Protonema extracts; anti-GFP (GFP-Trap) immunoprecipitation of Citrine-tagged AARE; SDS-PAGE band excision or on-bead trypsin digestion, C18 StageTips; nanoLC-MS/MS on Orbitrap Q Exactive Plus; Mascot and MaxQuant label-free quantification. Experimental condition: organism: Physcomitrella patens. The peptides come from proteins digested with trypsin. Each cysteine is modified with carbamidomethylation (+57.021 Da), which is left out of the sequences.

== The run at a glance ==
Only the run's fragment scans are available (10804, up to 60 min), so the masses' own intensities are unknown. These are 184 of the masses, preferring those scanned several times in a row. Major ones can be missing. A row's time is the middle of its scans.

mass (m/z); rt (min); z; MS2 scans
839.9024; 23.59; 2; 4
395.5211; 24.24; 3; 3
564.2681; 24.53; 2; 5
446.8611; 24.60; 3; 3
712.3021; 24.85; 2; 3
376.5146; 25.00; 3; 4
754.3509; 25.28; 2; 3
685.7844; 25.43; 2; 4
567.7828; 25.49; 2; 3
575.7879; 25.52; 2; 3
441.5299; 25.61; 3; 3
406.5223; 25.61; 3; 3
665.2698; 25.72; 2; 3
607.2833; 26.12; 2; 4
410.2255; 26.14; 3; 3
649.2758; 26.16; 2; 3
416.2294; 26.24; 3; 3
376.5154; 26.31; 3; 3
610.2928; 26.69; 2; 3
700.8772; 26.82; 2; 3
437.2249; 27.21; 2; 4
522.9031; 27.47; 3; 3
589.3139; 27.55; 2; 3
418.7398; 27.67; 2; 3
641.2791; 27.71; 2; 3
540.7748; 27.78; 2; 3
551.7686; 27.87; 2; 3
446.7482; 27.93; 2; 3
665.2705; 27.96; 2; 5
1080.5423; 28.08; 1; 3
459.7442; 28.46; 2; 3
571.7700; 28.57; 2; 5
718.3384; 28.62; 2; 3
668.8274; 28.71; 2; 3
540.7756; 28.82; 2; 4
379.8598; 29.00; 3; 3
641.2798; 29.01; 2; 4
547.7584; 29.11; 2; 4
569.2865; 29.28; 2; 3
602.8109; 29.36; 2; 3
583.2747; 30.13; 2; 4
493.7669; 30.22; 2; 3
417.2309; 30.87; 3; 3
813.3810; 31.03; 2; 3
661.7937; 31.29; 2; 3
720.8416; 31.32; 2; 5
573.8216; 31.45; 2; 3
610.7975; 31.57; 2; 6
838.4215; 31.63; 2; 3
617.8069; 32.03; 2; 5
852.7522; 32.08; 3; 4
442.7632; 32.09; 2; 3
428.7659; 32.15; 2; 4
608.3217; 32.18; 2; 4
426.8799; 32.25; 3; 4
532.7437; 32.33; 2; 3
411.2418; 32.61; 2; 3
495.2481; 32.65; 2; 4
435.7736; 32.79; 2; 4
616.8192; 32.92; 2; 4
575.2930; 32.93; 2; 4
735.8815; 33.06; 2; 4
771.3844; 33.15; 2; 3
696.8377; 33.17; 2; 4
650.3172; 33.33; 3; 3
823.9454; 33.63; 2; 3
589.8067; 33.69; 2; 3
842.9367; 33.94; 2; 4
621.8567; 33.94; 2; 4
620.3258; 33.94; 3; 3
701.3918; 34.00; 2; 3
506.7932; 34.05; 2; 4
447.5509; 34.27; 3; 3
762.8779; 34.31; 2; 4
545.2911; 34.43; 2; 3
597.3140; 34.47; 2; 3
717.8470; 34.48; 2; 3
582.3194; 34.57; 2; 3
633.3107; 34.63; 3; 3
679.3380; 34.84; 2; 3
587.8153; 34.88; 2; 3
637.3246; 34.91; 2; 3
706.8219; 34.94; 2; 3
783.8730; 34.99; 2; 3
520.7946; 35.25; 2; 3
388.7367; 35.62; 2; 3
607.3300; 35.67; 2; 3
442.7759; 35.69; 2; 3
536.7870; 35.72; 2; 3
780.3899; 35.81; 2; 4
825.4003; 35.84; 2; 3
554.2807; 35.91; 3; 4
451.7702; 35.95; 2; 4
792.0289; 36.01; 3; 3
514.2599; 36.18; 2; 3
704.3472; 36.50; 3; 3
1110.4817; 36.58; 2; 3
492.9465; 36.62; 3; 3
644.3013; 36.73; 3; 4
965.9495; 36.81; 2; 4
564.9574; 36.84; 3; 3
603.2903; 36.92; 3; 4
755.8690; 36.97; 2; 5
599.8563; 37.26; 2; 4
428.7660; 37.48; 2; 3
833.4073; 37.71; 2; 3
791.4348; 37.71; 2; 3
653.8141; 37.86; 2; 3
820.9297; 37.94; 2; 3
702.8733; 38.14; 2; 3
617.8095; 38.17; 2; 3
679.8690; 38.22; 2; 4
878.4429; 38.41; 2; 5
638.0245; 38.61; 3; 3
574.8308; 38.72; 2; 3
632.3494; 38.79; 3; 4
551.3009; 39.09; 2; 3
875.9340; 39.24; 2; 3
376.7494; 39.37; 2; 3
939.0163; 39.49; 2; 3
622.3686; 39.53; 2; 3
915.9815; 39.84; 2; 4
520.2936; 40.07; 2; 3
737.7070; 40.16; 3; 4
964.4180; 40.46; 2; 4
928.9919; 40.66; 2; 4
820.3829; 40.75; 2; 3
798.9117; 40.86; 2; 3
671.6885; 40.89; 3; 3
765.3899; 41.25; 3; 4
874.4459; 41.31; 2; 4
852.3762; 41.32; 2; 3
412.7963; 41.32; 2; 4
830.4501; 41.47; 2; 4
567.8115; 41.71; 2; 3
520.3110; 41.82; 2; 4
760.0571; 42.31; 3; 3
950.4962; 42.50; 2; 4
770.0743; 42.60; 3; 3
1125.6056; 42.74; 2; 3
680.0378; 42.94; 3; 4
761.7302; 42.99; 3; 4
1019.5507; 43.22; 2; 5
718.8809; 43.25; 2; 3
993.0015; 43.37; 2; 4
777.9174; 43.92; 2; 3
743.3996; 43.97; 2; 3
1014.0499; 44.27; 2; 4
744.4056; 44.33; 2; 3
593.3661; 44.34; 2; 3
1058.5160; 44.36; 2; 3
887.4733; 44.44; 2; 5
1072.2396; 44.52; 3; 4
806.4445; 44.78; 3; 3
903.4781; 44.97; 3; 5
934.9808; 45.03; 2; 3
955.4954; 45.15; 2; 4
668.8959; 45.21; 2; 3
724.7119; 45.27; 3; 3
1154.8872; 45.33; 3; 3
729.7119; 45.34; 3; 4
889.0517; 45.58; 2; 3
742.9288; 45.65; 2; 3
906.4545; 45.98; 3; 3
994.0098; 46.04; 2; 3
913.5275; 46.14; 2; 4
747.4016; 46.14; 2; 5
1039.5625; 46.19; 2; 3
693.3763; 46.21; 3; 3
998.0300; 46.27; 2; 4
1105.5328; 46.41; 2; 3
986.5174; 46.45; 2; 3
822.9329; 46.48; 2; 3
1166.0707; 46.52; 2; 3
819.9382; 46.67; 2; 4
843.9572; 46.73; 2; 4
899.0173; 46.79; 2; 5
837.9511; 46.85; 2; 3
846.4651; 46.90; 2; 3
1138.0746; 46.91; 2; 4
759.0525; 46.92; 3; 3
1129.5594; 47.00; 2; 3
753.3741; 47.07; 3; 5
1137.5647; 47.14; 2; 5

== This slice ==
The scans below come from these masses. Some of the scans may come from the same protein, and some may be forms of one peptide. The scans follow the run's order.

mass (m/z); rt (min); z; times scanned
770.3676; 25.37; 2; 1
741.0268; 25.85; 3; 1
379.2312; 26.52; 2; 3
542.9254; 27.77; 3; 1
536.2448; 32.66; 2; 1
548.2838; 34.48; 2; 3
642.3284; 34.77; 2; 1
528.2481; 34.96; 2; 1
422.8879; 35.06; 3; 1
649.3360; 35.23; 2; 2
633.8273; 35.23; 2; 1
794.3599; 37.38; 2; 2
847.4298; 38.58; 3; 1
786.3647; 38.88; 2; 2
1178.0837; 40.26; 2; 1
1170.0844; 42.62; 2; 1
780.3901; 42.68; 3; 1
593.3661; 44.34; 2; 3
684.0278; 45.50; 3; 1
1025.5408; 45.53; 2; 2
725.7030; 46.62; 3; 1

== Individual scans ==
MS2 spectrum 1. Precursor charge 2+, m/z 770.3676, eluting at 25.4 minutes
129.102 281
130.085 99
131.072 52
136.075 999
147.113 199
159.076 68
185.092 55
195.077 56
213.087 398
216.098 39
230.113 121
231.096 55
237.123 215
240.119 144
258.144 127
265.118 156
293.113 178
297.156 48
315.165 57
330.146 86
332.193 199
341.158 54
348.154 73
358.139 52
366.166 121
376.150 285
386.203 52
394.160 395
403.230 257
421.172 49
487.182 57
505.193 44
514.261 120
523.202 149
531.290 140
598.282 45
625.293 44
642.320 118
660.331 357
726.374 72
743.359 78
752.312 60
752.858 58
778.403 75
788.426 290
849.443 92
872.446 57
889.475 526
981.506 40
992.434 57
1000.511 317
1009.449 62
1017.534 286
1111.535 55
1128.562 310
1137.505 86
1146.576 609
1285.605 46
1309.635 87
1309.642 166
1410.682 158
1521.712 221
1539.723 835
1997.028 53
Putative peptide: [Acetyl]-STYEQTKEQAGQK
Est. probability: 99%
Protein: Uncharacterized protein (LOC112289950, A9SU25, Physcomitrium patens)
Peak labels: 129.10 (y(1)-H2O), 130.09 (y(1)-NH3), 136.08 (imm(Y)), 147.11 (y(1)), 213.09 (b(2)-H2O), 230.11 (internal QT), 231.10 (b(2)), 237.12 (internal TY-CO), 258.14 (y(2)-NH3), 265.12 (internal TY), 293.11 (internal YE), 315.17 (y(3)-NH3), 332.19 (y(3)), 366.17 (a(3)), 376.15 (b(3)-H2O), 386.20 (y(4)-NH3), 394.16 (b(3)), 403.23 (y(4)), 421.17 (internal YEQ), 505.19 (b(4)-H2O), 514.26 (y(5)-NH3), 523.20 (b(4)), 531.29 (y(5)), 642.32 (y(6)-H2O), 660.33 (y(6)), 752.31 (b(6)), 788.43 (y(7)), 872.45 (y(8)-NH3), 889.48 (y(8)), 1000.51 (y(9)-NH3), 1009.45 (b(8)), 1017.53 (y(9)), 1128.56 (y(10)-H2O), 1137.51 (b(9)), 1146.58 (y(10)), 1309.64 (y(11)), 1410.68 (y(12)), 1539.72 (prec)

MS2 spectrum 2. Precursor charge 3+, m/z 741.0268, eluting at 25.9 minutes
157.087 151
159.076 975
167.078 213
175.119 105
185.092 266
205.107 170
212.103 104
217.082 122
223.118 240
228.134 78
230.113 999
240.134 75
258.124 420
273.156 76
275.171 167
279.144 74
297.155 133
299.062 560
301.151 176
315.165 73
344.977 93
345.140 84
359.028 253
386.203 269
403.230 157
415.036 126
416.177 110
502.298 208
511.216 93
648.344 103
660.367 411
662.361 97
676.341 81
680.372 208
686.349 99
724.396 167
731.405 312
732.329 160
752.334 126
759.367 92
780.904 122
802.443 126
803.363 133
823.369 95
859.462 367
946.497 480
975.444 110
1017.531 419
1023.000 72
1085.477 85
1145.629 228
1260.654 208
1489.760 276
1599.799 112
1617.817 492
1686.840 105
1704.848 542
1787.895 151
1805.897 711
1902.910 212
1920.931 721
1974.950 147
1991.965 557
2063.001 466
Putative peptide: SAAADTSGATQDKASGAAGTVQQK
Est. probability: 99%
Protein: Uncharacterized protein (LOC112289950, A9SU25, Physcomitrium patens)
Peak labels: 159.08 (b(2)), 212.10 (b(3)-H2O), 217.08 (internal DT), 228.13 (internal VQ), 230.11 (b(3)), 273.16 (a(4)), 275.17 (y(2)), 301.15 (b(4)), 315.17 (internal DKA), 345.14 (internal TQD), 386.20 (y(3)-NH3), 403.23 (y(3)), 416.18 (b(5)), 502.30 (y(4)), 660.37 (y(6)), 686.35 (y(14)-NH3++), 731.41 (y(7)), 780.90 (y(16)++), 802.44 (y(8)), 859.46 (y(9)), 946.50 (y(10)), 1017.53 (y(11)), 1023.00 (y(22)-H2O++), 1145.63 (y(12)), 1260.65 (y(13)), 1489.76 (y(15)), 1599.80 (y(17)-H2O), 1617.82 (y(17)), 1686.84 (y(18)-H2O), 1704.85 (y(18)), 1787.90 (y(19)-H2O), 1805.90 (y(19)), 1902.91 (y(20)-H2O), 1920.93 (y(20)), 1974.95 (y(21)-NH3), 1991.97 (y(21)), 2063.00 (y(22))

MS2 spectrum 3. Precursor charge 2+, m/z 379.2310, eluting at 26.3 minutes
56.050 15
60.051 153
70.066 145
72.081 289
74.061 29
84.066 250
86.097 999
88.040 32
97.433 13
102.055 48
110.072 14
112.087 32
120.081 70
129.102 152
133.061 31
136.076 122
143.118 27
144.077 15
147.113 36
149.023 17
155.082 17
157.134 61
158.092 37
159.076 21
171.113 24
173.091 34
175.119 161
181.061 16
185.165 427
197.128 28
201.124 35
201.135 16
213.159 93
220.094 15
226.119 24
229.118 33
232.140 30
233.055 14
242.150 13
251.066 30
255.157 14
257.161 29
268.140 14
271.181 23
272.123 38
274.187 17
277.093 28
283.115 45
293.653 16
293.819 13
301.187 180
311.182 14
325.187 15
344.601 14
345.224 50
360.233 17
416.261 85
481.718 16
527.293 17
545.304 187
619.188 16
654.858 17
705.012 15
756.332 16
Putative peptide: IVEAAVR
Est. probability: 98%
Protein: Large ribosomal subunit protein uL13c (LOC112276834, A0A2K1IH94, Physcomitrium patens)
Peak labels: 72.08 (imm(V)), 86.10 (imm(L/I)), 102.06 (imm(E)), 112.09 (imm(R-NH3)), 143.12 (internal AV-CO), 158.09 (y(1)-NH3), 171.11 (internal AV), 175.12 (y(1)), 185.17 (a(2)), 201.12 (internal VE-CO), 213.16 (b(2)), 229.12 (internal VE), 242.15 (internal AAV), 257.16 (y(2)-NH3), 272.12 (internal EAA), 274.19 (y(2)), 345.22 (y(3)), 416.26 (y(4)), 527.29 (y(5)-H2O), 545.30 (y(5))

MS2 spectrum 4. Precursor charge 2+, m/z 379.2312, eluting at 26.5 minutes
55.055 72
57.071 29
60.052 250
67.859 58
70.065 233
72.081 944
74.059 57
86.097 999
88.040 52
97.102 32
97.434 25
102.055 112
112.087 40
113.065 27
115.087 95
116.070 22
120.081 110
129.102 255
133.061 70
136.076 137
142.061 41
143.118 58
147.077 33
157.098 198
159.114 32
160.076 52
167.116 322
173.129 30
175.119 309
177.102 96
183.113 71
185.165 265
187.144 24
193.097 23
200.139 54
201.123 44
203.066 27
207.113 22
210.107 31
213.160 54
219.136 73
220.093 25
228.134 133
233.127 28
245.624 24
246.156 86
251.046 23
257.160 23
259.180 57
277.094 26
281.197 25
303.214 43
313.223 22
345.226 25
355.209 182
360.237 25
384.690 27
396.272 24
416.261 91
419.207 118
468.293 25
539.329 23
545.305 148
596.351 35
Same precursor as scan 3 and at about the same time. Shared peaks include scan 3's b(2), y(1), y(3), y(4) and y(5).
Putative peptide: IVEAAVR
Est. probability: 90%
Protein: Large ribosomal subunit protein uL13c (LOC112276834, A0A2K1IH94, Physcomitrium patens)
Peak labels: 72.08 (imm(V)), 86.10 (imm(L/I)), 102.06 (imm(E)), 112.09 (imm(R-NH3)), 175.12 (y(1)), 185.17 (a(2)), 213.16 (b(2)), 257.16 (y(2)-NH3), 345.23 (y(3)), 416.26 (y(4)), 545.31 (y(5))

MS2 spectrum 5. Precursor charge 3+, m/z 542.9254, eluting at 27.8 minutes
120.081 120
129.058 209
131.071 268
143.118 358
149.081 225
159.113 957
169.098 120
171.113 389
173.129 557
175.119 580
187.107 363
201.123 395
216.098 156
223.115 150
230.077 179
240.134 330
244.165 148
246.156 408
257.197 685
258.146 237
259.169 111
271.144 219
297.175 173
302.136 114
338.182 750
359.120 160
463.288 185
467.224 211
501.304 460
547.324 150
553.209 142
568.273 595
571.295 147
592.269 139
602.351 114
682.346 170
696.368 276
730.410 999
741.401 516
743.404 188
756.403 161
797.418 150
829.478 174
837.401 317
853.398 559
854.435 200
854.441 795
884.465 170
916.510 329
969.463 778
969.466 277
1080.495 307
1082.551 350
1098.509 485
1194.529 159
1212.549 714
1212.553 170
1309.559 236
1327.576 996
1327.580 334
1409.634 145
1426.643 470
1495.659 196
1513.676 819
Putative peptide: ISVDNEDGTKTEYR
Est. probability: 99%
Protein: rRNA 2'-O-methyltransferase fibrillarin (LOC112282975, A9TM73, Physcomitrium patens)
Peak labels: 159.11 (internal SV-CO), 169.10 (internal SV-H2O), 173.13 (a(2)), 175.12 (y(1)), 187.11 (internal SV), 201.12 (b(2)), 230.08 (internal DN), 302.14 (internal SVD), 338.18 (y(2)), 359.12 (internal DNE), 467.22 (y(3)), 568.27 (y(4)), 696.37 (y(5)), 797.42 (y(6)), 854.44 (y(7)), 969.46 (y(8)), 1080.50 (y(9)-H2O), 1098.51 (y(9)), 1194.53 (y(10)-H2O), 1212.55 (y(10)), 1309.56 (y(11)-H2O), 1327.58 (y(11)), 1426.64 (y(12)), 1495.66 (y(13)-H2O), 1513.68 (y(13))

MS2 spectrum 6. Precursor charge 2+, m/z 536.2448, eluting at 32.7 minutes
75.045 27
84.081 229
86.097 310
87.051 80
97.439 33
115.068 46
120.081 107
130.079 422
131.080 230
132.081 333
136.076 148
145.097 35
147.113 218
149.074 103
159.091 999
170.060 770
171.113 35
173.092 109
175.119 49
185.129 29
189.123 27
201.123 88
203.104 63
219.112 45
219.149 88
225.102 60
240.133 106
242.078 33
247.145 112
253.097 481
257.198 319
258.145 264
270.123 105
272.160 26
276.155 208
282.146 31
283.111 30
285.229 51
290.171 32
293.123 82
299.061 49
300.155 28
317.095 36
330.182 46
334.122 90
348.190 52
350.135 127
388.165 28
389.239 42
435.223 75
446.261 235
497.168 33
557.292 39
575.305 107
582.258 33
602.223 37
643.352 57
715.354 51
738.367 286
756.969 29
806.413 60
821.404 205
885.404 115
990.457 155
Putative peptide: WM[Oxidation]YEGIEK
Est. probability: 99%
Protein: Large ribosomal subunit protein uL13c (LOC112276834, A0A2K1IH94, Physcomitrium patens)
Peak labels: 84.08 (imm(K-NH3)), 86.10 (imm(L/I)), 136.08 (imm(Y)), 147.11 (y(1)), 159.09 (imm(W)), 258.15 (y(2)-H2O), 270.12 (b(2)-CH4SO), 276.16 (y(2)), 282.15 (internal EGI-H2O), 300.16 (internal EGI), 334.12 (b(2)), 350.14 (internal YEG), 389.24 (y(3)), 446.26 (y(4)), 497.17 (internal M[Oxidation]YEG), 557.29 (y(5)-H2O), 575.31 (y(5)), 738.37 (y(6)), 821.40 (y(7)-CH4SO), 885.40 (y(7))

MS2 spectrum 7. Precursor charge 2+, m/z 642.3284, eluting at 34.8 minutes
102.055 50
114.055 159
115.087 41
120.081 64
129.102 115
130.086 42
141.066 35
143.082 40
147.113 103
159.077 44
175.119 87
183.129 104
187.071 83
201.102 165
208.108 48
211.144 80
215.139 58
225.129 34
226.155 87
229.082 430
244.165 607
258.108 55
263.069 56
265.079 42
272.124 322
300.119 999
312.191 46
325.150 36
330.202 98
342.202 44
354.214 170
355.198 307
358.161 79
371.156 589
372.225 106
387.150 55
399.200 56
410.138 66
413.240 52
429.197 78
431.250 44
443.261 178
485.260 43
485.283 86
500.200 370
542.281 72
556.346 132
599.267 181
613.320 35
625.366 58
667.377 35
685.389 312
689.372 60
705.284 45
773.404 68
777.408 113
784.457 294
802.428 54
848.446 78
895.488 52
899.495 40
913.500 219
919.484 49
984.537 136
Putative peptide: [Acetyl]-ADAAEVEIAQPK
Est. probability: 99%
Protein: a variant or close relative of 40S ribosomal protein S15 (LOC112280937, A0A2K1KNJ3, Physcomitrium patens)
Peak labels: 102.06 (imm(E)), 114.06 (b(1)), 115.09 (internal AA-CO), 129.10 (y(1)-H2O), 130.09 (y(1)-NH3), 143.08 (internal AA), 147.11 (y(1)), 159.08 (internal DA-CO), 187.07 (internal DA), 226.16 (y(2)-H2O), 229.08 (b(2)), 244.17 (y(2)), 258.11 (internal DAA), 272.12 (a(3)), 300.12 (b(3)), 342.20 (internal VEI), 354.21 (y(3)-H2O), 355.20 (y(3)-NH3), 358.16 (internal EVE), 371.16 (b(4)), 372.23 (y(3)), 387.15 (internal DAAE), 413.24 (internal VEIA), 429.20 (internal AEVE), 443.26 (y(4)), 500.20 (b(5)), 556.35 (y(5)), 599.27 (b(6)), 667.38 (y(6)-H2O), 685.39 (y(6)), 784.46 (y(7)), 895.49 (y(8)-H2O), 913.50 (y(8)), 984.54 (y(9))

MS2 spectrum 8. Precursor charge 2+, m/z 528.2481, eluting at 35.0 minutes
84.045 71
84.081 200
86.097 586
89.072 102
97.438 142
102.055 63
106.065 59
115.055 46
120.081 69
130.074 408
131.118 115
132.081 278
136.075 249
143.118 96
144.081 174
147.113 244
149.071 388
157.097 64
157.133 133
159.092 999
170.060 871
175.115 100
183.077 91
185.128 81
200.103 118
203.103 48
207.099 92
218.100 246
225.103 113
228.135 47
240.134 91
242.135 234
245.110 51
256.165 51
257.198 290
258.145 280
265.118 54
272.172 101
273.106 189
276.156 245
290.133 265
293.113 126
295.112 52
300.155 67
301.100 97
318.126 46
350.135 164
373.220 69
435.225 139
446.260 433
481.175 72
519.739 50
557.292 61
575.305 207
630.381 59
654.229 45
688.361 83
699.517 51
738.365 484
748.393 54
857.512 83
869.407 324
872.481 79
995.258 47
Against scan 6, the neutral mass is about 15.99 Da lighter. The peaks in common include that scan's y(1), y(2), y(4), y(5) and y(6). Shifted by that mass: that scan's b(2) to 318.13, y(7) to 869.41.
Putative peptide: WMYEGIEK
Est. probability: 99%
Protein: Large ribosomal subunit protein uL13c (LOC112276834, A0A2K1IH94, Physcomitrium patens)
Peak labels: 84.05 (imm(E-H2O)), 84.08 (imm(K-NH3)), 86.10 (imm(L/I)), 102.06 (imm(E)), 136.08 (imm(Y)), 147.11 (y(1)), 159.09 (imm(W)), 258.15 (y(2)-H2O), 265.12 (internal YE-CO), 276.16 (y(2)), 290.13 (a(2)), 293.11 (internal YE), 295.11 (internal MY), 300.16 (internal EGI), 318.13 (b(2)), 350.14 (internal YEG), 446.26 (y(4)), 481.18 (internal MYEG), 519.74 (prec-NH3++), 557.29 (y(5)-H2O), 575.31 (y(5)), 738.37 (y(6)), 869.41 (y(7))

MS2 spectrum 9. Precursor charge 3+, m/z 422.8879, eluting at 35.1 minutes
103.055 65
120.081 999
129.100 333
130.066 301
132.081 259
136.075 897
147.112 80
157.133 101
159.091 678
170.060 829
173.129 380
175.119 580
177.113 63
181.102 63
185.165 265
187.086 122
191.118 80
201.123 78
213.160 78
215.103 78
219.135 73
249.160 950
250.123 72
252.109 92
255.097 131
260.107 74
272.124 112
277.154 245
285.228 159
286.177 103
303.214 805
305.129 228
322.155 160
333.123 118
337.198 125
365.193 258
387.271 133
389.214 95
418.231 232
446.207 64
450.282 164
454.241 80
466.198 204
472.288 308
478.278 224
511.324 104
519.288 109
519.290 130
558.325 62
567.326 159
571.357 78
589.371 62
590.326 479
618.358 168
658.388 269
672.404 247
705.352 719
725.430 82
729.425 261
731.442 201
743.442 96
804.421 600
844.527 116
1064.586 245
Putative peptide: WYIVDATDKR
Est. probability: 99%
Protein: Large ribosomal subunit protein uL13c (LOC112276834, A0A2K1IH94, Physcomitrium patens)
Peak labels: 136.08 (imm(Y)), 159.09 (imm(W)), 175.12 (y(1)), 303.21 (y(2)), 322.16 (a(2)), 519.29 (y(4)), 590.33 (y(5)), 705.35 (y(6)), 804.42 (y(7))

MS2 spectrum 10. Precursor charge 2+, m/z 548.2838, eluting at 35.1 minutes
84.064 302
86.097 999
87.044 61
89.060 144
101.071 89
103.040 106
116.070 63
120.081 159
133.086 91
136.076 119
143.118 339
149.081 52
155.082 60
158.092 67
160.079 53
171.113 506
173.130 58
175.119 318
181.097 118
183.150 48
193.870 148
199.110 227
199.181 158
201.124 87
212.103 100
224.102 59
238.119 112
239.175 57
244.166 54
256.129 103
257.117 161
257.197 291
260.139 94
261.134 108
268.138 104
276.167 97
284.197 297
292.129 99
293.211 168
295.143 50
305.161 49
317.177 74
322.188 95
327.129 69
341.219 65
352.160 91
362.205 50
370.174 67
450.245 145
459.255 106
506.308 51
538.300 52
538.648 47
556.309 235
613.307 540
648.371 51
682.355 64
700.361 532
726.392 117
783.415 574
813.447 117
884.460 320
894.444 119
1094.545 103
Putative peptide: GGPTGIYQFR
Est. probability: 99%
Protein: mRNA decay factor PAT1 domain-containing protein (LOC112285643, A0A2K1K875, Physcomitrium patens)
Peak labels: 86.10 (imm(L/I)), 101.07 (imm(Q)), 120.08 (imm(F)), 136.08 (imm(Y)), 158.09 (y(1)-NH3), 175.12 (y(1)), 212.10 (b(3)), 238.12 (internal GPT-H2O), 256.13 (internal GPT), 295.14 (b(4)-H2O), 305.16 (y(2)-NH3), 322.19 (y(2)), 352.16 (b(5)-H2O), 370.17 (b(5)), 450.25 (y(3)), 613.31 (y(4)), 726.39 (y(5)), 783.42 (y(6)), 884.46 (y(7))
Another precursor seems to contribute: GILISGPPGTGK (2+), giving 171.11 (b(2)), 284.20 (b(3)), 362.21 (y(4)), 459.26 (y(5)), 556.31 (y(6)), 700.36 (y(8)), 813.45 (y(9))

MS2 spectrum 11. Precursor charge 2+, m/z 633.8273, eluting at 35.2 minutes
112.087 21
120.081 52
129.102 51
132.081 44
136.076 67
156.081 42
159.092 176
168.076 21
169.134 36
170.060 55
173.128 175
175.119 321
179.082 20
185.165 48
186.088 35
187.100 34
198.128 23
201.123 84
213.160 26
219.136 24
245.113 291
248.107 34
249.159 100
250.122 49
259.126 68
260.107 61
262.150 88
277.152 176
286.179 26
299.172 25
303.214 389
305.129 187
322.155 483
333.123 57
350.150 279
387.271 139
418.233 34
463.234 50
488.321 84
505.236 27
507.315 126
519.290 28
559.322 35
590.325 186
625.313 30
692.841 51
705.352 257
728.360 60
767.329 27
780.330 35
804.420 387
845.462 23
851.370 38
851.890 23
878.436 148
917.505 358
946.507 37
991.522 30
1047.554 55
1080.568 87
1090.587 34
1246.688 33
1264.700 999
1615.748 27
The same neutral mass as scan 9, at another charge and at about the same time. Recurring here: scan 9's y(1), y(2), y(4), y(5), y(6) and y(7).
Putative peptide: WYIVDATDKR
Est. probability: 99%
Protein: Large ribosomal subunit protein uL13c (LOC112276834, A0A2K1IH94, Physcomitrium patens)
Peak labels: 112.09 (imm(R-NH3)), 136.08 (imm(Y)), 159.09 (imm(W)), 175.12 (y(1)), 185.17 (internal IV-CO), 213.16 (internal IV), 303.21 (y(2)), 322.16 (a(2)), 350.15 (b(2)), 463.23 (b(3)), 519.29 (y(4)), 590.33 (y(5)), 625.31 (prec-NH3++), 705.35 (y(6)), 804.42 (y(7)), 917.51 (y(8)), 1080.57 (y(9))

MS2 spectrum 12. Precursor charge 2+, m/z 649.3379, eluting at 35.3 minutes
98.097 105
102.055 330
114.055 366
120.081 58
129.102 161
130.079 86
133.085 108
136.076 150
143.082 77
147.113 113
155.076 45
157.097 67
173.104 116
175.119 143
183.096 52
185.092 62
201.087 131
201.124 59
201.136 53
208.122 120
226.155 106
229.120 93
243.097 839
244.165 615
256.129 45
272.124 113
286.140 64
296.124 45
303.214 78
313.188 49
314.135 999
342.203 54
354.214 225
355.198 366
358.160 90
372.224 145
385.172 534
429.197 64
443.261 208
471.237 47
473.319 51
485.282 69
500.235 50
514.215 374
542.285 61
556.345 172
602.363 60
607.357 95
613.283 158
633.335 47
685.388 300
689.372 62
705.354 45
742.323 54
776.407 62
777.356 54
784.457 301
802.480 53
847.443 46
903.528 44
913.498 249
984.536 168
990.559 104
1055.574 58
Putative peptide: [Acetyl]-AEAAEVEIAQPK
Est. probability: 99%
Protein: a variant or close relative of 40S ribosomal protein S15 (LOC112280937, A0A2K1KNJ3, Physcomitrium patens)
Peak labels: 102.06 (imm(E)), 114.06 (b(1)), 129.10 (y(1)-H2O), 143.08 (internal AA), 147.11 (y(1)), 201.09 (internal EA), 201.12 (internal EV-CO), 226.16 (y(2)-H2O), 229.12 (internal EV), 243.10 (b(2)), 244.17 (y(2)), 272.12 (internal EAA), 286.14 (a(3)), 296.12 (b(3)-H2O), 313.19 (internal IAQ), 314.14 (b(3)), 342.20 (internal VEI), 354.21 (y(3)-H2O), 355.20 (y(3)-NH3), 358.16 (internal EVE), 372.22 (y(3)), 385.17 (b(4)), 429.20 (internal AEVE), 443.26 (y(4)), 514.22 (b(5)), 556.35 (y(5)), 613.28 (b(6)), 685.39 (y(6)), 742.32 (b(7)), 784.46 (y(7)), 913.50 (y(8)), 984.54 (y(9)), 1055.57 (y(10))

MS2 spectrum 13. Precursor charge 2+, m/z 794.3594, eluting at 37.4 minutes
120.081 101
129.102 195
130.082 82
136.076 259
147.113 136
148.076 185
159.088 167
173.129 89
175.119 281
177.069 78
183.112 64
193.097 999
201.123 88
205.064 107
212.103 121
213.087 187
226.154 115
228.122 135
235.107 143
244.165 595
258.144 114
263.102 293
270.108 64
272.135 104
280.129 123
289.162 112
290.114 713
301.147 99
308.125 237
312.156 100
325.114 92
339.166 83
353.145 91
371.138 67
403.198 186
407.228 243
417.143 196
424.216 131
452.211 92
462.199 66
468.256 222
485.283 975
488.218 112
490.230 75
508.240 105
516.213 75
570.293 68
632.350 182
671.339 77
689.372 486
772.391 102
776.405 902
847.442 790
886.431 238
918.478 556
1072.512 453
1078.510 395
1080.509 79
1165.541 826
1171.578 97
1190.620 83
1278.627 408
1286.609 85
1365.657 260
Putative peptide: M[Oxidation]GPDVWNTTYYPK
Est. probability: 99%
Protein: Large ribosomal subunit protein uL13c (LOC112276834, A0A2K1IH94, Physcomitrium patens)
Peak labels: 129.10 (y(1)-H2O), 136.08 (imm(Y)), 147.11 (y(1)), 177.07 (a(2)), 205.06 (b(2)), 226.15 (y(2)-H2O), 244.17 (y(2)), 270.11 (internal GPD), 312.16 (internal PDV), 353.15 (b(4)-CH4SO), 407.23 (y(3)), 417.14 (b(4)), 452.21 (b(5)-CH4SO), 488.22 (a(5)), 516.21 (b(5)), 570.29 (y(4)), 671.34 (y(5)), 772.39 (y(6)), 886.43 (y(7)), 1072.51 (y(8)), 1171.58 (y(9)), 1286.61 (y(10)), 1365.66 (y(11)-H2O)

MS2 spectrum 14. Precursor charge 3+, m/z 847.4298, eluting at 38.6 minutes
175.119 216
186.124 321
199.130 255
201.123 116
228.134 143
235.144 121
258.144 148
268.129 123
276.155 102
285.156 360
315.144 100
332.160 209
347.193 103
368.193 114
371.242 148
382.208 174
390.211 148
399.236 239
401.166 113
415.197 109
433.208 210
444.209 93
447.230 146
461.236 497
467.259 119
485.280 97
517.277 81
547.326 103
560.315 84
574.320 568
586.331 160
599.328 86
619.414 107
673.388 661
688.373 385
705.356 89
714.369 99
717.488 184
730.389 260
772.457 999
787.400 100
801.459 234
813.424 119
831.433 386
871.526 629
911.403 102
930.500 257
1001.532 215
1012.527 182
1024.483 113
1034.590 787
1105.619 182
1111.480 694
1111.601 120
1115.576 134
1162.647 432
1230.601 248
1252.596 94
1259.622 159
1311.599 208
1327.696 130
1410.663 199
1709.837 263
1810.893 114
Putative peptide: GKNVPAYTPSTDM[Oxidation]GAYVVVINAEK
Est. probability: 99%
Protein: Large ribosomal subunit protein uL13c (LOC112276834, A0A2K1IH94, Physcomitrium patens)
Peak labels: 186.12 (b(2)), 228.13 (internal IN), 258.14 (y(2)-H2O), 276.16 (y(2)), 332.16 (internal PAY), 347.19 (y(3)), 371.24 (a(4)), 382.21 (b(4)-NH3), 399.24 (b(4)), 401.17 (internal PSTD), 433.21 (internal PAYT), 444.21 (y(4)-NH3), 461.24 (y(4)), 574.32 (y(5)), 673.39 (y(6)), 730.39 (b(7)), 772.46 (y(7)), 813.42 (b(8)-H2O), 831.43 (b(8)), 871.53 (y(8)), 1034.59 (y(9)), 1105.62 (y(10)), 1162.65 (y(11)), 1709.84 (y(16)), 1810.89 (y(17))
Another precursor seems to contribute: LSNFDNAELGALGQSR (2+), giving 175.12 (y(1)), 201.12 (b(2)), 390.21 (y(3)), 447.23 (y(4)), 560.32 (y(5)), 688.37 (y(7)), 801.46 (y(8)), 930.50 (y(9)), 1001.53 (y(10)), 1115.58 (y(11)), 1230.60 (y(12))

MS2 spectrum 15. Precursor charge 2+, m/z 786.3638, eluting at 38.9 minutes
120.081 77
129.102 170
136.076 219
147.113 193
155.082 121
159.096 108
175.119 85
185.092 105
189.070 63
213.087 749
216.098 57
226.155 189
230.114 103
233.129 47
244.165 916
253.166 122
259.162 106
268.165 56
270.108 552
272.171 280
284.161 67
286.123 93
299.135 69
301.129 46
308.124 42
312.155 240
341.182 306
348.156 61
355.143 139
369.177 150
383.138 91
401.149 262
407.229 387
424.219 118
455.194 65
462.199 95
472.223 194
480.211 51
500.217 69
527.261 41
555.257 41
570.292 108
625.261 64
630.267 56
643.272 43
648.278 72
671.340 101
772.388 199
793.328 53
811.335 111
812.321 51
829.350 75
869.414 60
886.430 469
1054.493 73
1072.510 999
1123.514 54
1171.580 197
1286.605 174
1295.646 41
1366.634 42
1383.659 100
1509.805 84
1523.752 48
Against scan 13, the neutral mass is about 15.99 Da lighter. Shared peaks include that scan's y(3), y(4), y(5), y(6), y(7), y(8), y(9) and y(10). Shifted by that mass: scan 13's b(2) to 189.07, b(4) to 401.15, b(5) to 500.22.
Putative peptide: MGPDVWNTTYYPK
Est. probability: 99%
Protein: Large ribosomal subunit protein uL13c (LOC112276834, A0A2K1IH94, Physcomitrium patens)
Peak labels: 129.10 (y(1)-H2O), 136.08 (imm(Y)), 147.11 (y(1)), 155.08 (internal GP), 185.09 (internal PD-CO), 189.07 (b(2)), 213.09 (internal PD), 216.10 (internal NT), 226.16 (y(2)-H2O), 244.17 (y(2)), 270.11 (internal GPD), 286.12 (b(3)), 301.13 (internal WN), 312.16 (internal PDV), 369.18 (internal GPDV), 383.14 (b(4)-H2O), 401.15 (b(4)), 407.23 (y(3)), 472.22 (a(5)), 480.21 (internal NTTY), 500.22 (b(5)), 570.29 (y(4)), 671.34 (y(5)), 772.39 (y(6)), 886.43 (y(7)), 1054.49 (y(8)-H2O), 1072.51 (y(8)), 1171.58 (y(9)), 1286.61 (y(10)), 1366.63 (y(11)-NH3), 1383.66 (y(11))

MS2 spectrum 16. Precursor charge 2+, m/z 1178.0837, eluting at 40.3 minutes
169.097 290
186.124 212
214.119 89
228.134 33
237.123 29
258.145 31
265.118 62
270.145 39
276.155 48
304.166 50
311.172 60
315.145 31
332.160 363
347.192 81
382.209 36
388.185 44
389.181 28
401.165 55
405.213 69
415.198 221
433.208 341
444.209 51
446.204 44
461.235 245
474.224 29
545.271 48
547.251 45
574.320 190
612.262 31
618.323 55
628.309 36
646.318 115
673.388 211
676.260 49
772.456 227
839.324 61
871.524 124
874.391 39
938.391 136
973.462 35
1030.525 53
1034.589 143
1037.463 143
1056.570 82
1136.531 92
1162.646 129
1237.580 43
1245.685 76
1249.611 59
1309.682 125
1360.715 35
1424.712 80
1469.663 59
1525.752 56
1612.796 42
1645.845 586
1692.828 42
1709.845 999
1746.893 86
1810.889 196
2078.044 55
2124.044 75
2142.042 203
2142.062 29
Compared with scan 14, this peptide measures about 185.11 Da lighter. The peaks in common include scan 14's y(5), y(6), y(7), y(8), y(9), y(11), y(16) and y(17). Shifted by that mass: that scan's b(4) to 214.12 (b(2) here), b(7) to 545.27 (b(5) here), b(8) to 646.32 (b(6) here).
Putative peptide: NVPAYTPSTDM[Oxidation]GAYVVVINAEK
Est. probability: 99%
Protein: Large ribosomal subunit protein uL13c (LOC112276834, A0A2K1IH94, Physcomitrium patens)
Peak labels: 169.10 (internal PA), 186.12 (a(2)), 214.12 (b(2)), 228.13 (internal IN), 237.12 (internal YT-CO), 258.15 (y(2)-H2O), 265.12 (internal YT), 276.16 (y(2)), 311.17 (b(3)), 332.16 (internal PAY), 347.19 (y(3)), 382.21 (b(4)), 401.17 (internal PSTD), 433.21 (internal PAYT), 444.21 (y(4)-NH3), 461.24 (y(4)), 545.27 (b(5)), 574.32 (y(5)), 618.32 (a(6)), 628.31 (b(6)-H2O), 646.32 (b(6)), 673.39 (y(6)), 772.46 (y(7)), 871.52 (y(8)), 1034.59 (y(9)), 1162.65 (y(11)), 1245.69 (y(12)-CH4SO), 1309.68 (y(12)), 1360.72 (y(13)-CH4SO), 1424.71 (y(13)), 1525.75 (y(14)), 1612.80 (y(15)), 1645.85 (y(16)-CH4SO), 1692.83 (y(16)-NH3), 1709.85 (y(16)), 1746.89 (y(17)-CH4SO), 1810.89 (y(17)), 2078.04 (y(20)-CH4SO), 2124.04 (y(20)-H2O), 2142.04 (y(20))

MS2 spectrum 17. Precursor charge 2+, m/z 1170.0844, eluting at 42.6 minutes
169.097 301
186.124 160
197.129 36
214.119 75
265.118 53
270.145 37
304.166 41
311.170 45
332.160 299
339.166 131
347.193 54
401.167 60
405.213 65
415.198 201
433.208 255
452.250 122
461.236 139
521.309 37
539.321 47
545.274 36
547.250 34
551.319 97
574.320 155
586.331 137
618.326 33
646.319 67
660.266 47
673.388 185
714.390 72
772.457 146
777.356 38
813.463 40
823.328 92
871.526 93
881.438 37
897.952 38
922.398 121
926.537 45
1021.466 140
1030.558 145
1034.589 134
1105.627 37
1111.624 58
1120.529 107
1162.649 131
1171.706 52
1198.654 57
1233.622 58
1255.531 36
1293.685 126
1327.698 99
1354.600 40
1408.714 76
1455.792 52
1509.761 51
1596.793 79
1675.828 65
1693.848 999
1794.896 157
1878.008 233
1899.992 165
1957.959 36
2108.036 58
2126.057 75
Against scan 16, the neutral mass is about 16.00 Da lighter. Shared peaks include that scan's y(3), y(4), y(5), y(6), y(7), y(8), y(9) and y(11). Shifted by that mass: scan 16's y(12) to 1293.69, y(13) to 1408.71, y(14) to 1509.76, y(15) to 1596.79, y(16) to 1693.85.
Putative peptide: NVPAYTPSTDMGAYVVVINAEK
Est. probability: 99%
Protein: Large ribosomal subunit protein uL13c (LOC112276834, A0A2K1IH94, Physcomitrium patens)
Peak labels: 169.10 (internal PA), 186.12 (a(2)), 197.13 (internal VP), 214.12 (b(2)), 265.12 (internal YT), 311.17 (b(3)), 332.16 (internal PAY), 347.19 (y(3)), 401.17 (internal PSTD), 433.21 (internal PAYT), 461.24 (y(4)), 545.27 (b(5)), 574.32 (y(5)), 618.33 (a(6)), 646.32 (b(6)), 673.39 (y(6)), 772.46 (y(7)), 871.53 (y(8)), 897.95 (y(17)++), 1034.59 (y(9)), 1105.63 (y(10)), 1162.65 (y(11)), 1293.69 (y(12)), 1408.71 (y(13)), 1509.76 (y(14)), 1596.79 (y(15)), 1675.83 (y(16)-H2O), 1693.85 (y(16)), 1794.90 (y(17)), 1957.96 (y(18)), 2108.04 (y(20)-H2O), 2126.06 (y(20))

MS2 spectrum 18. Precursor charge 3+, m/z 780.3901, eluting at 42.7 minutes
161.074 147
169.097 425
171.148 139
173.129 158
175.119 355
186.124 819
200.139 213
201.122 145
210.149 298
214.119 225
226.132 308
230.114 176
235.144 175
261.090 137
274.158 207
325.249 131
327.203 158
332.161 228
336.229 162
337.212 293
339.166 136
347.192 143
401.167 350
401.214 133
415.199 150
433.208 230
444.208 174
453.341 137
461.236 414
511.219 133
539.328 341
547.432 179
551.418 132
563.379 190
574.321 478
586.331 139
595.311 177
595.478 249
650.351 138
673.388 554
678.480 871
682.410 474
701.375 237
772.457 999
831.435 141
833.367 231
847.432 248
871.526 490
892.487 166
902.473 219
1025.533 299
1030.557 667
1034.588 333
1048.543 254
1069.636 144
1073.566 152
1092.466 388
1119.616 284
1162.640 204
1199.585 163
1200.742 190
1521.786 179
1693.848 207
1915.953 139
Same neutral mass as scan 17, in a different charge state and at about the same time. Shared peaks include scan 17's y(4), y(5), y(6), y(7), y(8), y(9), y(11) and y(16).
Putative peptide: NVPAYTPSTDMGAYVVVINAEK
Est. probability: 90%
Protein: Large ribosomal subunit protein uL13c (LOC112276834, A0A2K1IH94, Physcomitrium patens)
Peak labels: 186.12 (a(2)), 214.12 (b(2)), 327.20 (internal VIN), 332.16 (internal PAY), 347.19 (y(3)), 401.17 (internal PSTD), 433.21 (internal PAYT), 444.21 (y(4)-NH3), 461.24 (y(4)), 574.32 (y(5)), 673.39 (y(6)), 772.46 (y(7)), 847.43 (y(16)++), 871.53 (y(8)), 1034.59 (y(9)), 1162.64 (y(11)), 1693.85 (y(16))

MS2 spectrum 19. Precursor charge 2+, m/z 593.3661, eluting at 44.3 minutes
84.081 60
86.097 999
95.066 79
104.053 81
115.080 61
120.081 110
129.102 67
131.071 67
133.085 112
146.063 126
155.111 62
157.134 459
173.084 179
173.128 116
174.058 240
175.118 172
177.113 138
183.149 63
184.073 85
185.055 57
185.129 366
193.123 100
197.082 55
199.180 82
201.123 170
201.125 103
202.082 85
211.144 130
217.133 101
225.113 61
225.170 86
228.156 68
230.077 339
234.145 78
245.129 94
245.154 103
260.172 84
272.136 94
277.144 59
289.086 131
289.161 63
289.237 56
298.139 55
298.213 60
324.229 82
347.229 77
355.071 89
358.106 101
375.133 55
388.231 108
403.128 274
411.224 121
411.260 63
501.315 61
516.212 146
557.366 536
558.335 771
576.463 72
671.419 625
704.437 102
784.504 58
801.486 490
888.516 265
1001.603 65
Putative peptide: ALISPFPLLSK
Est. probability: 99%
Protein: RNA helicase (LOC112278327, A0A7I3ZGN0, Physcomitrium patens)
Peak labels: 84.08 (imm(K-NH3)), 86.10 (imm(L/I)), 120.08 (imm(F)), 129.10 (y(1)-H2O), 157.13 (a(2)), 185.13 (b(2)), 234.15 (y(2)), 298.21 (b(3)), 324.23 (internal PLL), 347.23 (y(3)), 411.26 (internal LISP), 557.37 (y(5)), 704.44 (y(6)), 801.49 (y(7)), 888.52 (y(8)), 1001.60 (y(9))

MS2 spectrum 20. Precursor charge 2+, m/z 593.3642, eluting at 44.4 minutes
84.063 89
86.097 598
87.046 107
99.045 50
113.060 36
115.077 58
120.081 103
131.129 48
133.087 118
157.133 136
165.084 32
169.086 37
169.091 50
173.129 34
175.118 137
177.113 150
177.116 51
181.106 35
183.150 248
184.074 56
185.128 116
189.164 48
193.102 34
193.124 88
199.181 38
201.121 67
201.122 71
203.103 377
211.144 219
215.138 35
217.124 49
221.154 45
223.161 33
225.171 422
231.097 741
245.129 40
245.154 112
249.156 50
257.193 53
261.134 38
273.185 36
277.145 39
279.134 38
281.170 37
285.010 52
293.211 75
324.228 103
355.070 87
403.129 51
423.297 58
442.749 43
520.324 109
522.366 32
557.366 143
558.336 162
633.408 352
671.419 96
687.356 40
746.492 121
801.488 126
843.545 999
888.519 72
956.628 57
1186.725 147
Same precursor as scan 19 and at about the same time. Recurring here: that scan's b(2), y(5), y(7) and y(8).
Putative peptide: ALISPFPLLSK
Est. probability: 60%
Protein: RNA helicase (LOC112278327, A0A7I3ZGN0, Physcomitrium patens), if the peptide is right
Peak labels: 86.10 (imm(L/I)), 120.08 (imm(F)), 157.13 (a(2)), 185.13 (b(2)), 557.37 (y(5)), 801.49 (y(7)), 888.52 (y(8))

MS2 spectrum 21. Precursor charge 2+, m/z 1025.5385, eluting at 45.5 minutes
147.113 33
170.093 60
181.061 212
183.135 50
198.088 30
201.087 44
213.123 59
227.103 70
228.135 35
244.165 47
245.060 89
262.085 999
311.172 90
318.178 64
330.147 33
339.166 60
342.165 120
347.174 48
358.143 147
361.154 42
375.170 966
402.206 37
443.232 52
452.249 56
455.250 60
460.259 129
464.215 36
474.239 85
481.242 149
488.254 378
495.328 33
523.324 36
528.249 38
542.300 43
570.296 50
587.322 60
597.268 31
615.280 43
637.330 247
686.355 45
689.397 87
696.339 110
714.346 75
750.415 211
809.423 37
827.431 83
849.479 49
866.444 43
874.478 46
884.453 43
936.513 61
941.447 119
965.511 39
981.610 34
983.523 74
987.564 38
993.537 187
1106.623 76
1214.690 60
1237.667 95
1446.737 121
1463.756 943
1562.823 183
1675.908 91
Putative peptide: NM[Oxidation]IIVPEMIGSVIGVYNGK
Est. probability: 99%
Protein: 40S ribosomal protein S15 (LOC112280937, A0A2K1KNJ3, Physcomitrium patens)
Peak labels: 147.11 (y(1)), 198.09 (b(2)-CH4SO), 227.10 (internal PE), 245.06 (b(2)-NH3), 262.09 (b(2)), 311.17 (b(3)-CH4SO), 318.18 (y(3)), 347.17 (a(3)), 358.14 (b(3)-NH3), 375.17 (b(3)), 460.26 (a(4)), 464.22 (y(4)-NH3), 481.24 (y(4)), 488.25 (b(4)), 523.32 (b(5)-CH4SO), 528.25 (internal PEMIG), 570.30 (b(5)-NH3), 587.32 (b(5)), 615.28 (internal PEMIGS), 637.33 (y(6)), 750.42 (y(7)), 849.48 (y(8)), 936.51 (y(9)), 993.54 (y(10)), 1106.62 (y(11)), 1237.67 (y(12)), 1446.74 (y(14)-NH3), 1463.76 (y(14)), 1562.82 (y(15)), 1675.91 (y(16))

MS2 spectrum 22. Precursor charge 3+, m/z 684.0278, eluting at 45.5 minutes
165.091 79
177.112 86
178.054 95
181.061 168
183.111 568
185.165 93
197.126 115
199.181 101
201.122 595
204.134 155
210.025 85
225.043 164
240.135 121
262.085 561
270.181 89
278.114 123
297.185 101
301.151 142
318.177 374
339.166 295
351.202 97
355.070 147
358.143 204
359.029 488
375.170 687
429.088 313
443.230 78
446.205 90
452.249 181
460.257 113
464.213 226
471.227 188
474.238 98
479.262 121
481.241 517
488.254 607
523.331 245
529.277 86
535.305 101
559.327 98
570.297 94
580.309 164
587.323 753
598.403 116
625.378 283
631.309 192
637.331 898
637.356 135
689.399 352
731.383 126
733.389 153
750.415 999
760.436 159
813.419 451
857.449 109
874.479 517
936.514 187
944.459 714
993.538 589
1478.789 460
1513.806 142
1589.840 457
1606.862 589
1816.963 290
Same neutral mass as scan 21, in a different charge state and at about the same time. Recurring here: that scan's b(4), b(5), y(3), y(4), y(6), y(7), y(9) and y(10).
Putative peptide: NM[Oxidation]IIVPEMIGSVIGVYNGK
Est. probability: 99%
Protein: 40S ribosomal protein S15 (LOC112280937, A0A2K1KNJ3, Physcomitrium patens)
Peak labels: 204.13 (y(2)), 262.09 (b(2)), 270.18 (internal VIG), 278.11 (internal YN), 301.15 (y(3)-NH3), 318.18 (y(3)), 358.14 (b(3)-NH3), 375.17 (b(3)), 460.26 (a(4)), 464.21 (y(4)-NH3), 471.23 (b(4)-NH3), 481.24 (y(4)), 488.25 (b(4)), 559.33 (a(5)), 570.30 (b(5)-NH3), 580.31 (y(5)), 587.32 (b(5)), 637.33 (y(6)), 733.39 (y(7)-NH3), 750.42 (y(7)), 813.42 (b(7)), 936.51 (y(9)), 944.46 (b(8)), 993.54 (y(10))

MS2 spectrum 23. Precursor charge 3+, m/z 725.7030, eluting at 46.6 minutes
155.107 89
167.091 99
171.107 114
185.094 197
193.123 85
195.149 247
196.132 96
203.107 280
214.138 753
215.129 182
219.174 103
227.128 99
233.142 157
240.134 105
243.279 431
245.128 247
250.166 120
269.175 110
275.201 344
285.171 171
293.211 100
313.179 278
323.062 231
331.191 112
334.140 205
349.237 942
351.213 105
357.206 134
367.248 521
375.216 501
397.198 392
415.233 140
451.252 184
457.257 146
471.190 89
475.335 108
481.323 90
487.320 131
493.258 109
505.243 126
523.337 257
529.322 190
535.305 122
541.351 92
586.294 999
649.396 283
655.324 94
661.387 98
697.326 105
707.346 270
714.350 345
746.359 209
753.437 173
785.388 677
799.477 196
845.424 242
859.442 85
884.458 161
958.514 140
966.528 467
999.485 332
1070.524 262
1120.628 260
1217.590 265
Putative peptide: MLVGMVDVIFADVAQPDQAR
Est. probability: 99%
Protein: rRNA 2'-O-methyltransferase fibrillarin (LOC112282975, A9TM73, Physcomitrium patens)
Peak labels: 245.13 (b(2)), 334.14 (internal FAD), 586.29 (y(5)), 697.33 (y(6)-NH3), 714.35 (y(6)), 746.36 (b(7)), 785.39 (y(7)), 845.42 (b(8)), 884.46 (y(8)), 958.51 (b(9)), 999.49 (y(9)), 1070.52 (y(10)), 1217.59 (y(11))

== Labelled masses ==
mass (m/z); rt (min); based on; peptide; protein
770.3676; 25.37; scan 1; [Acetyl]-STYEQTKEQAGQK; Uncharacterized protein (A9SU25)
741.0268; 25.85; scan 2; SAAADTSGATQDKASGAAGTVQQK; Uncharacterized protein (A9SU25)
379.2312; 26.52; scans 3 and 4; IVEAAVR; Large ribosomal subunit protein uL13c (A0A2K1IH94)
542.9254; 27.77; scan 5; ISVDNEDGTKTEYR; rRNA 2'-O-methyltransferase fibrillarin (A9TM73)
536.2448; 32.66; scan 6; WM[Oxidation]YEGIEK; Large ribosomal subunit protein uL13c (A0A2K1IH94)
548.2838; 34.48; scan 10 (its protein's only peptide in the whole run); GGPTGIYQFR; mRNA decay factor PAT1 domain-containing protein (A0A2K1K875) (rests on one peptide)
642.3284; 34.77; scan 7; [Acetyl]-ADAAEVEIAQPK; a variant or close relative of 40S ribosomal protein S15 (A0A2K1KNJ3)
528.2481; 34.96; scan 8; WMYEGIEK; Large ribosomal subunit protein uL13c (A0A2K1IH94)
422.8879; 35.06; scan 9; WYIVDATDKR; Large ribosomal subunit protein uL13c (A0A2K1IH94)
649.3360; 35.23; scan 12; [Acetyl]-AEAAEVEIAQPK; a variant or close relative of 40S ribosomal protein S15 (A0A2K1KNJ3)
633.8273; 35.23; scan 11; WYIVDATDKR; Large ribosomal subunit protein uL13c (A0A2K1IH94)
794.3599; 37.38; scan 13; M[Oxidation]GPDVWNTTYYPK; Large ribosomal subunit protein uL13c (A0A2K1IH94)
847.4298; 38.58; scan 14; GKNVPAYTPSTDM[Oxidation]GAYVVVINAEK; Large ribosomal subunit protein uL13c (A0A2K1IH94)
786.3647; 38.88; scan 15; MGPDVWNTTYYPK; Large ribosomal subunit protein uL13c (A0A2K1IH94)
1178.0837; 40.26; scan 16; NVPAYTPSTDM[Oxidation]GAYVVVINAEK; Large ribosomal subunit protein uL13c (A0A2K1IH94)
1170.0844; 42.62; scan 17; NVPAYTPSTDMGAYVVVINAEK; Large ribosomal subunit protein uL13c (A0A2K1IH94)
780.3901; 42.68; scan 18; NVPAYTPSTDMGAYVVVINAEK; Large ribosomal subunit protein uL13c (A0A2K1IH94)
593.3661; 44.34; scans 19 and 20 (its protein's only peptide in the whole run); ALISPFPLLSK; RNA helicase (A0A7I3ZGN0) (rests on one peptide)
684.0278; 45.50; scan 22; NM[Oxidation]IIVPEMIGSVIGVYNGK; 40S ribosomal protein S15 (A0A2K1KNJ3)
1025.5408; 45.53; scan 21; NM[Oxidation]IIVPEMIGSVIGVYNGK; 40S ribosomal protein S15 (A0A2K1KNJ3)
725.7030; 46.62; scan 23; MLVGMVDVIFADVAQPDQAR; rRNA 2'-O-methyltransferase fibrillarin (A9TM73)

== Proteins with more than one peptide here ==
- Scans 1 and 2: 2 peptides of Uncharacterized protein (LOC112289950, A9SU25, Physcomitrium patens). These scans cover residues 2-14 and 111-134 of its 190 residues.
- Scans 3, 4, 6, 8, 9, 11, 13, 14, 15, 16, 17 and 18: 6 peptides of Large ribosomal subunit protein uL13c (LOC112276834, A0A2K1IH94, Physcomitrium patens). These scans cover residues 72-92, 103-112, 126-149 and 188-194 of its 239 residues.
- Scans 5 and 23: 2 peptides of rRNA 2'-O-methyltransferase fibrillarin (LOC112282975, A9TM73, Physcomitrium patens). These scans cover residues 116-129 and 219-238 of its 319 residues.
- Scans 7, 12, 21 and 22: 3 peptides of 40S ribosomal protein S15 (LOC112280937, A0A2K1KNJ3, Physcomitrium patens) or of its close relatives.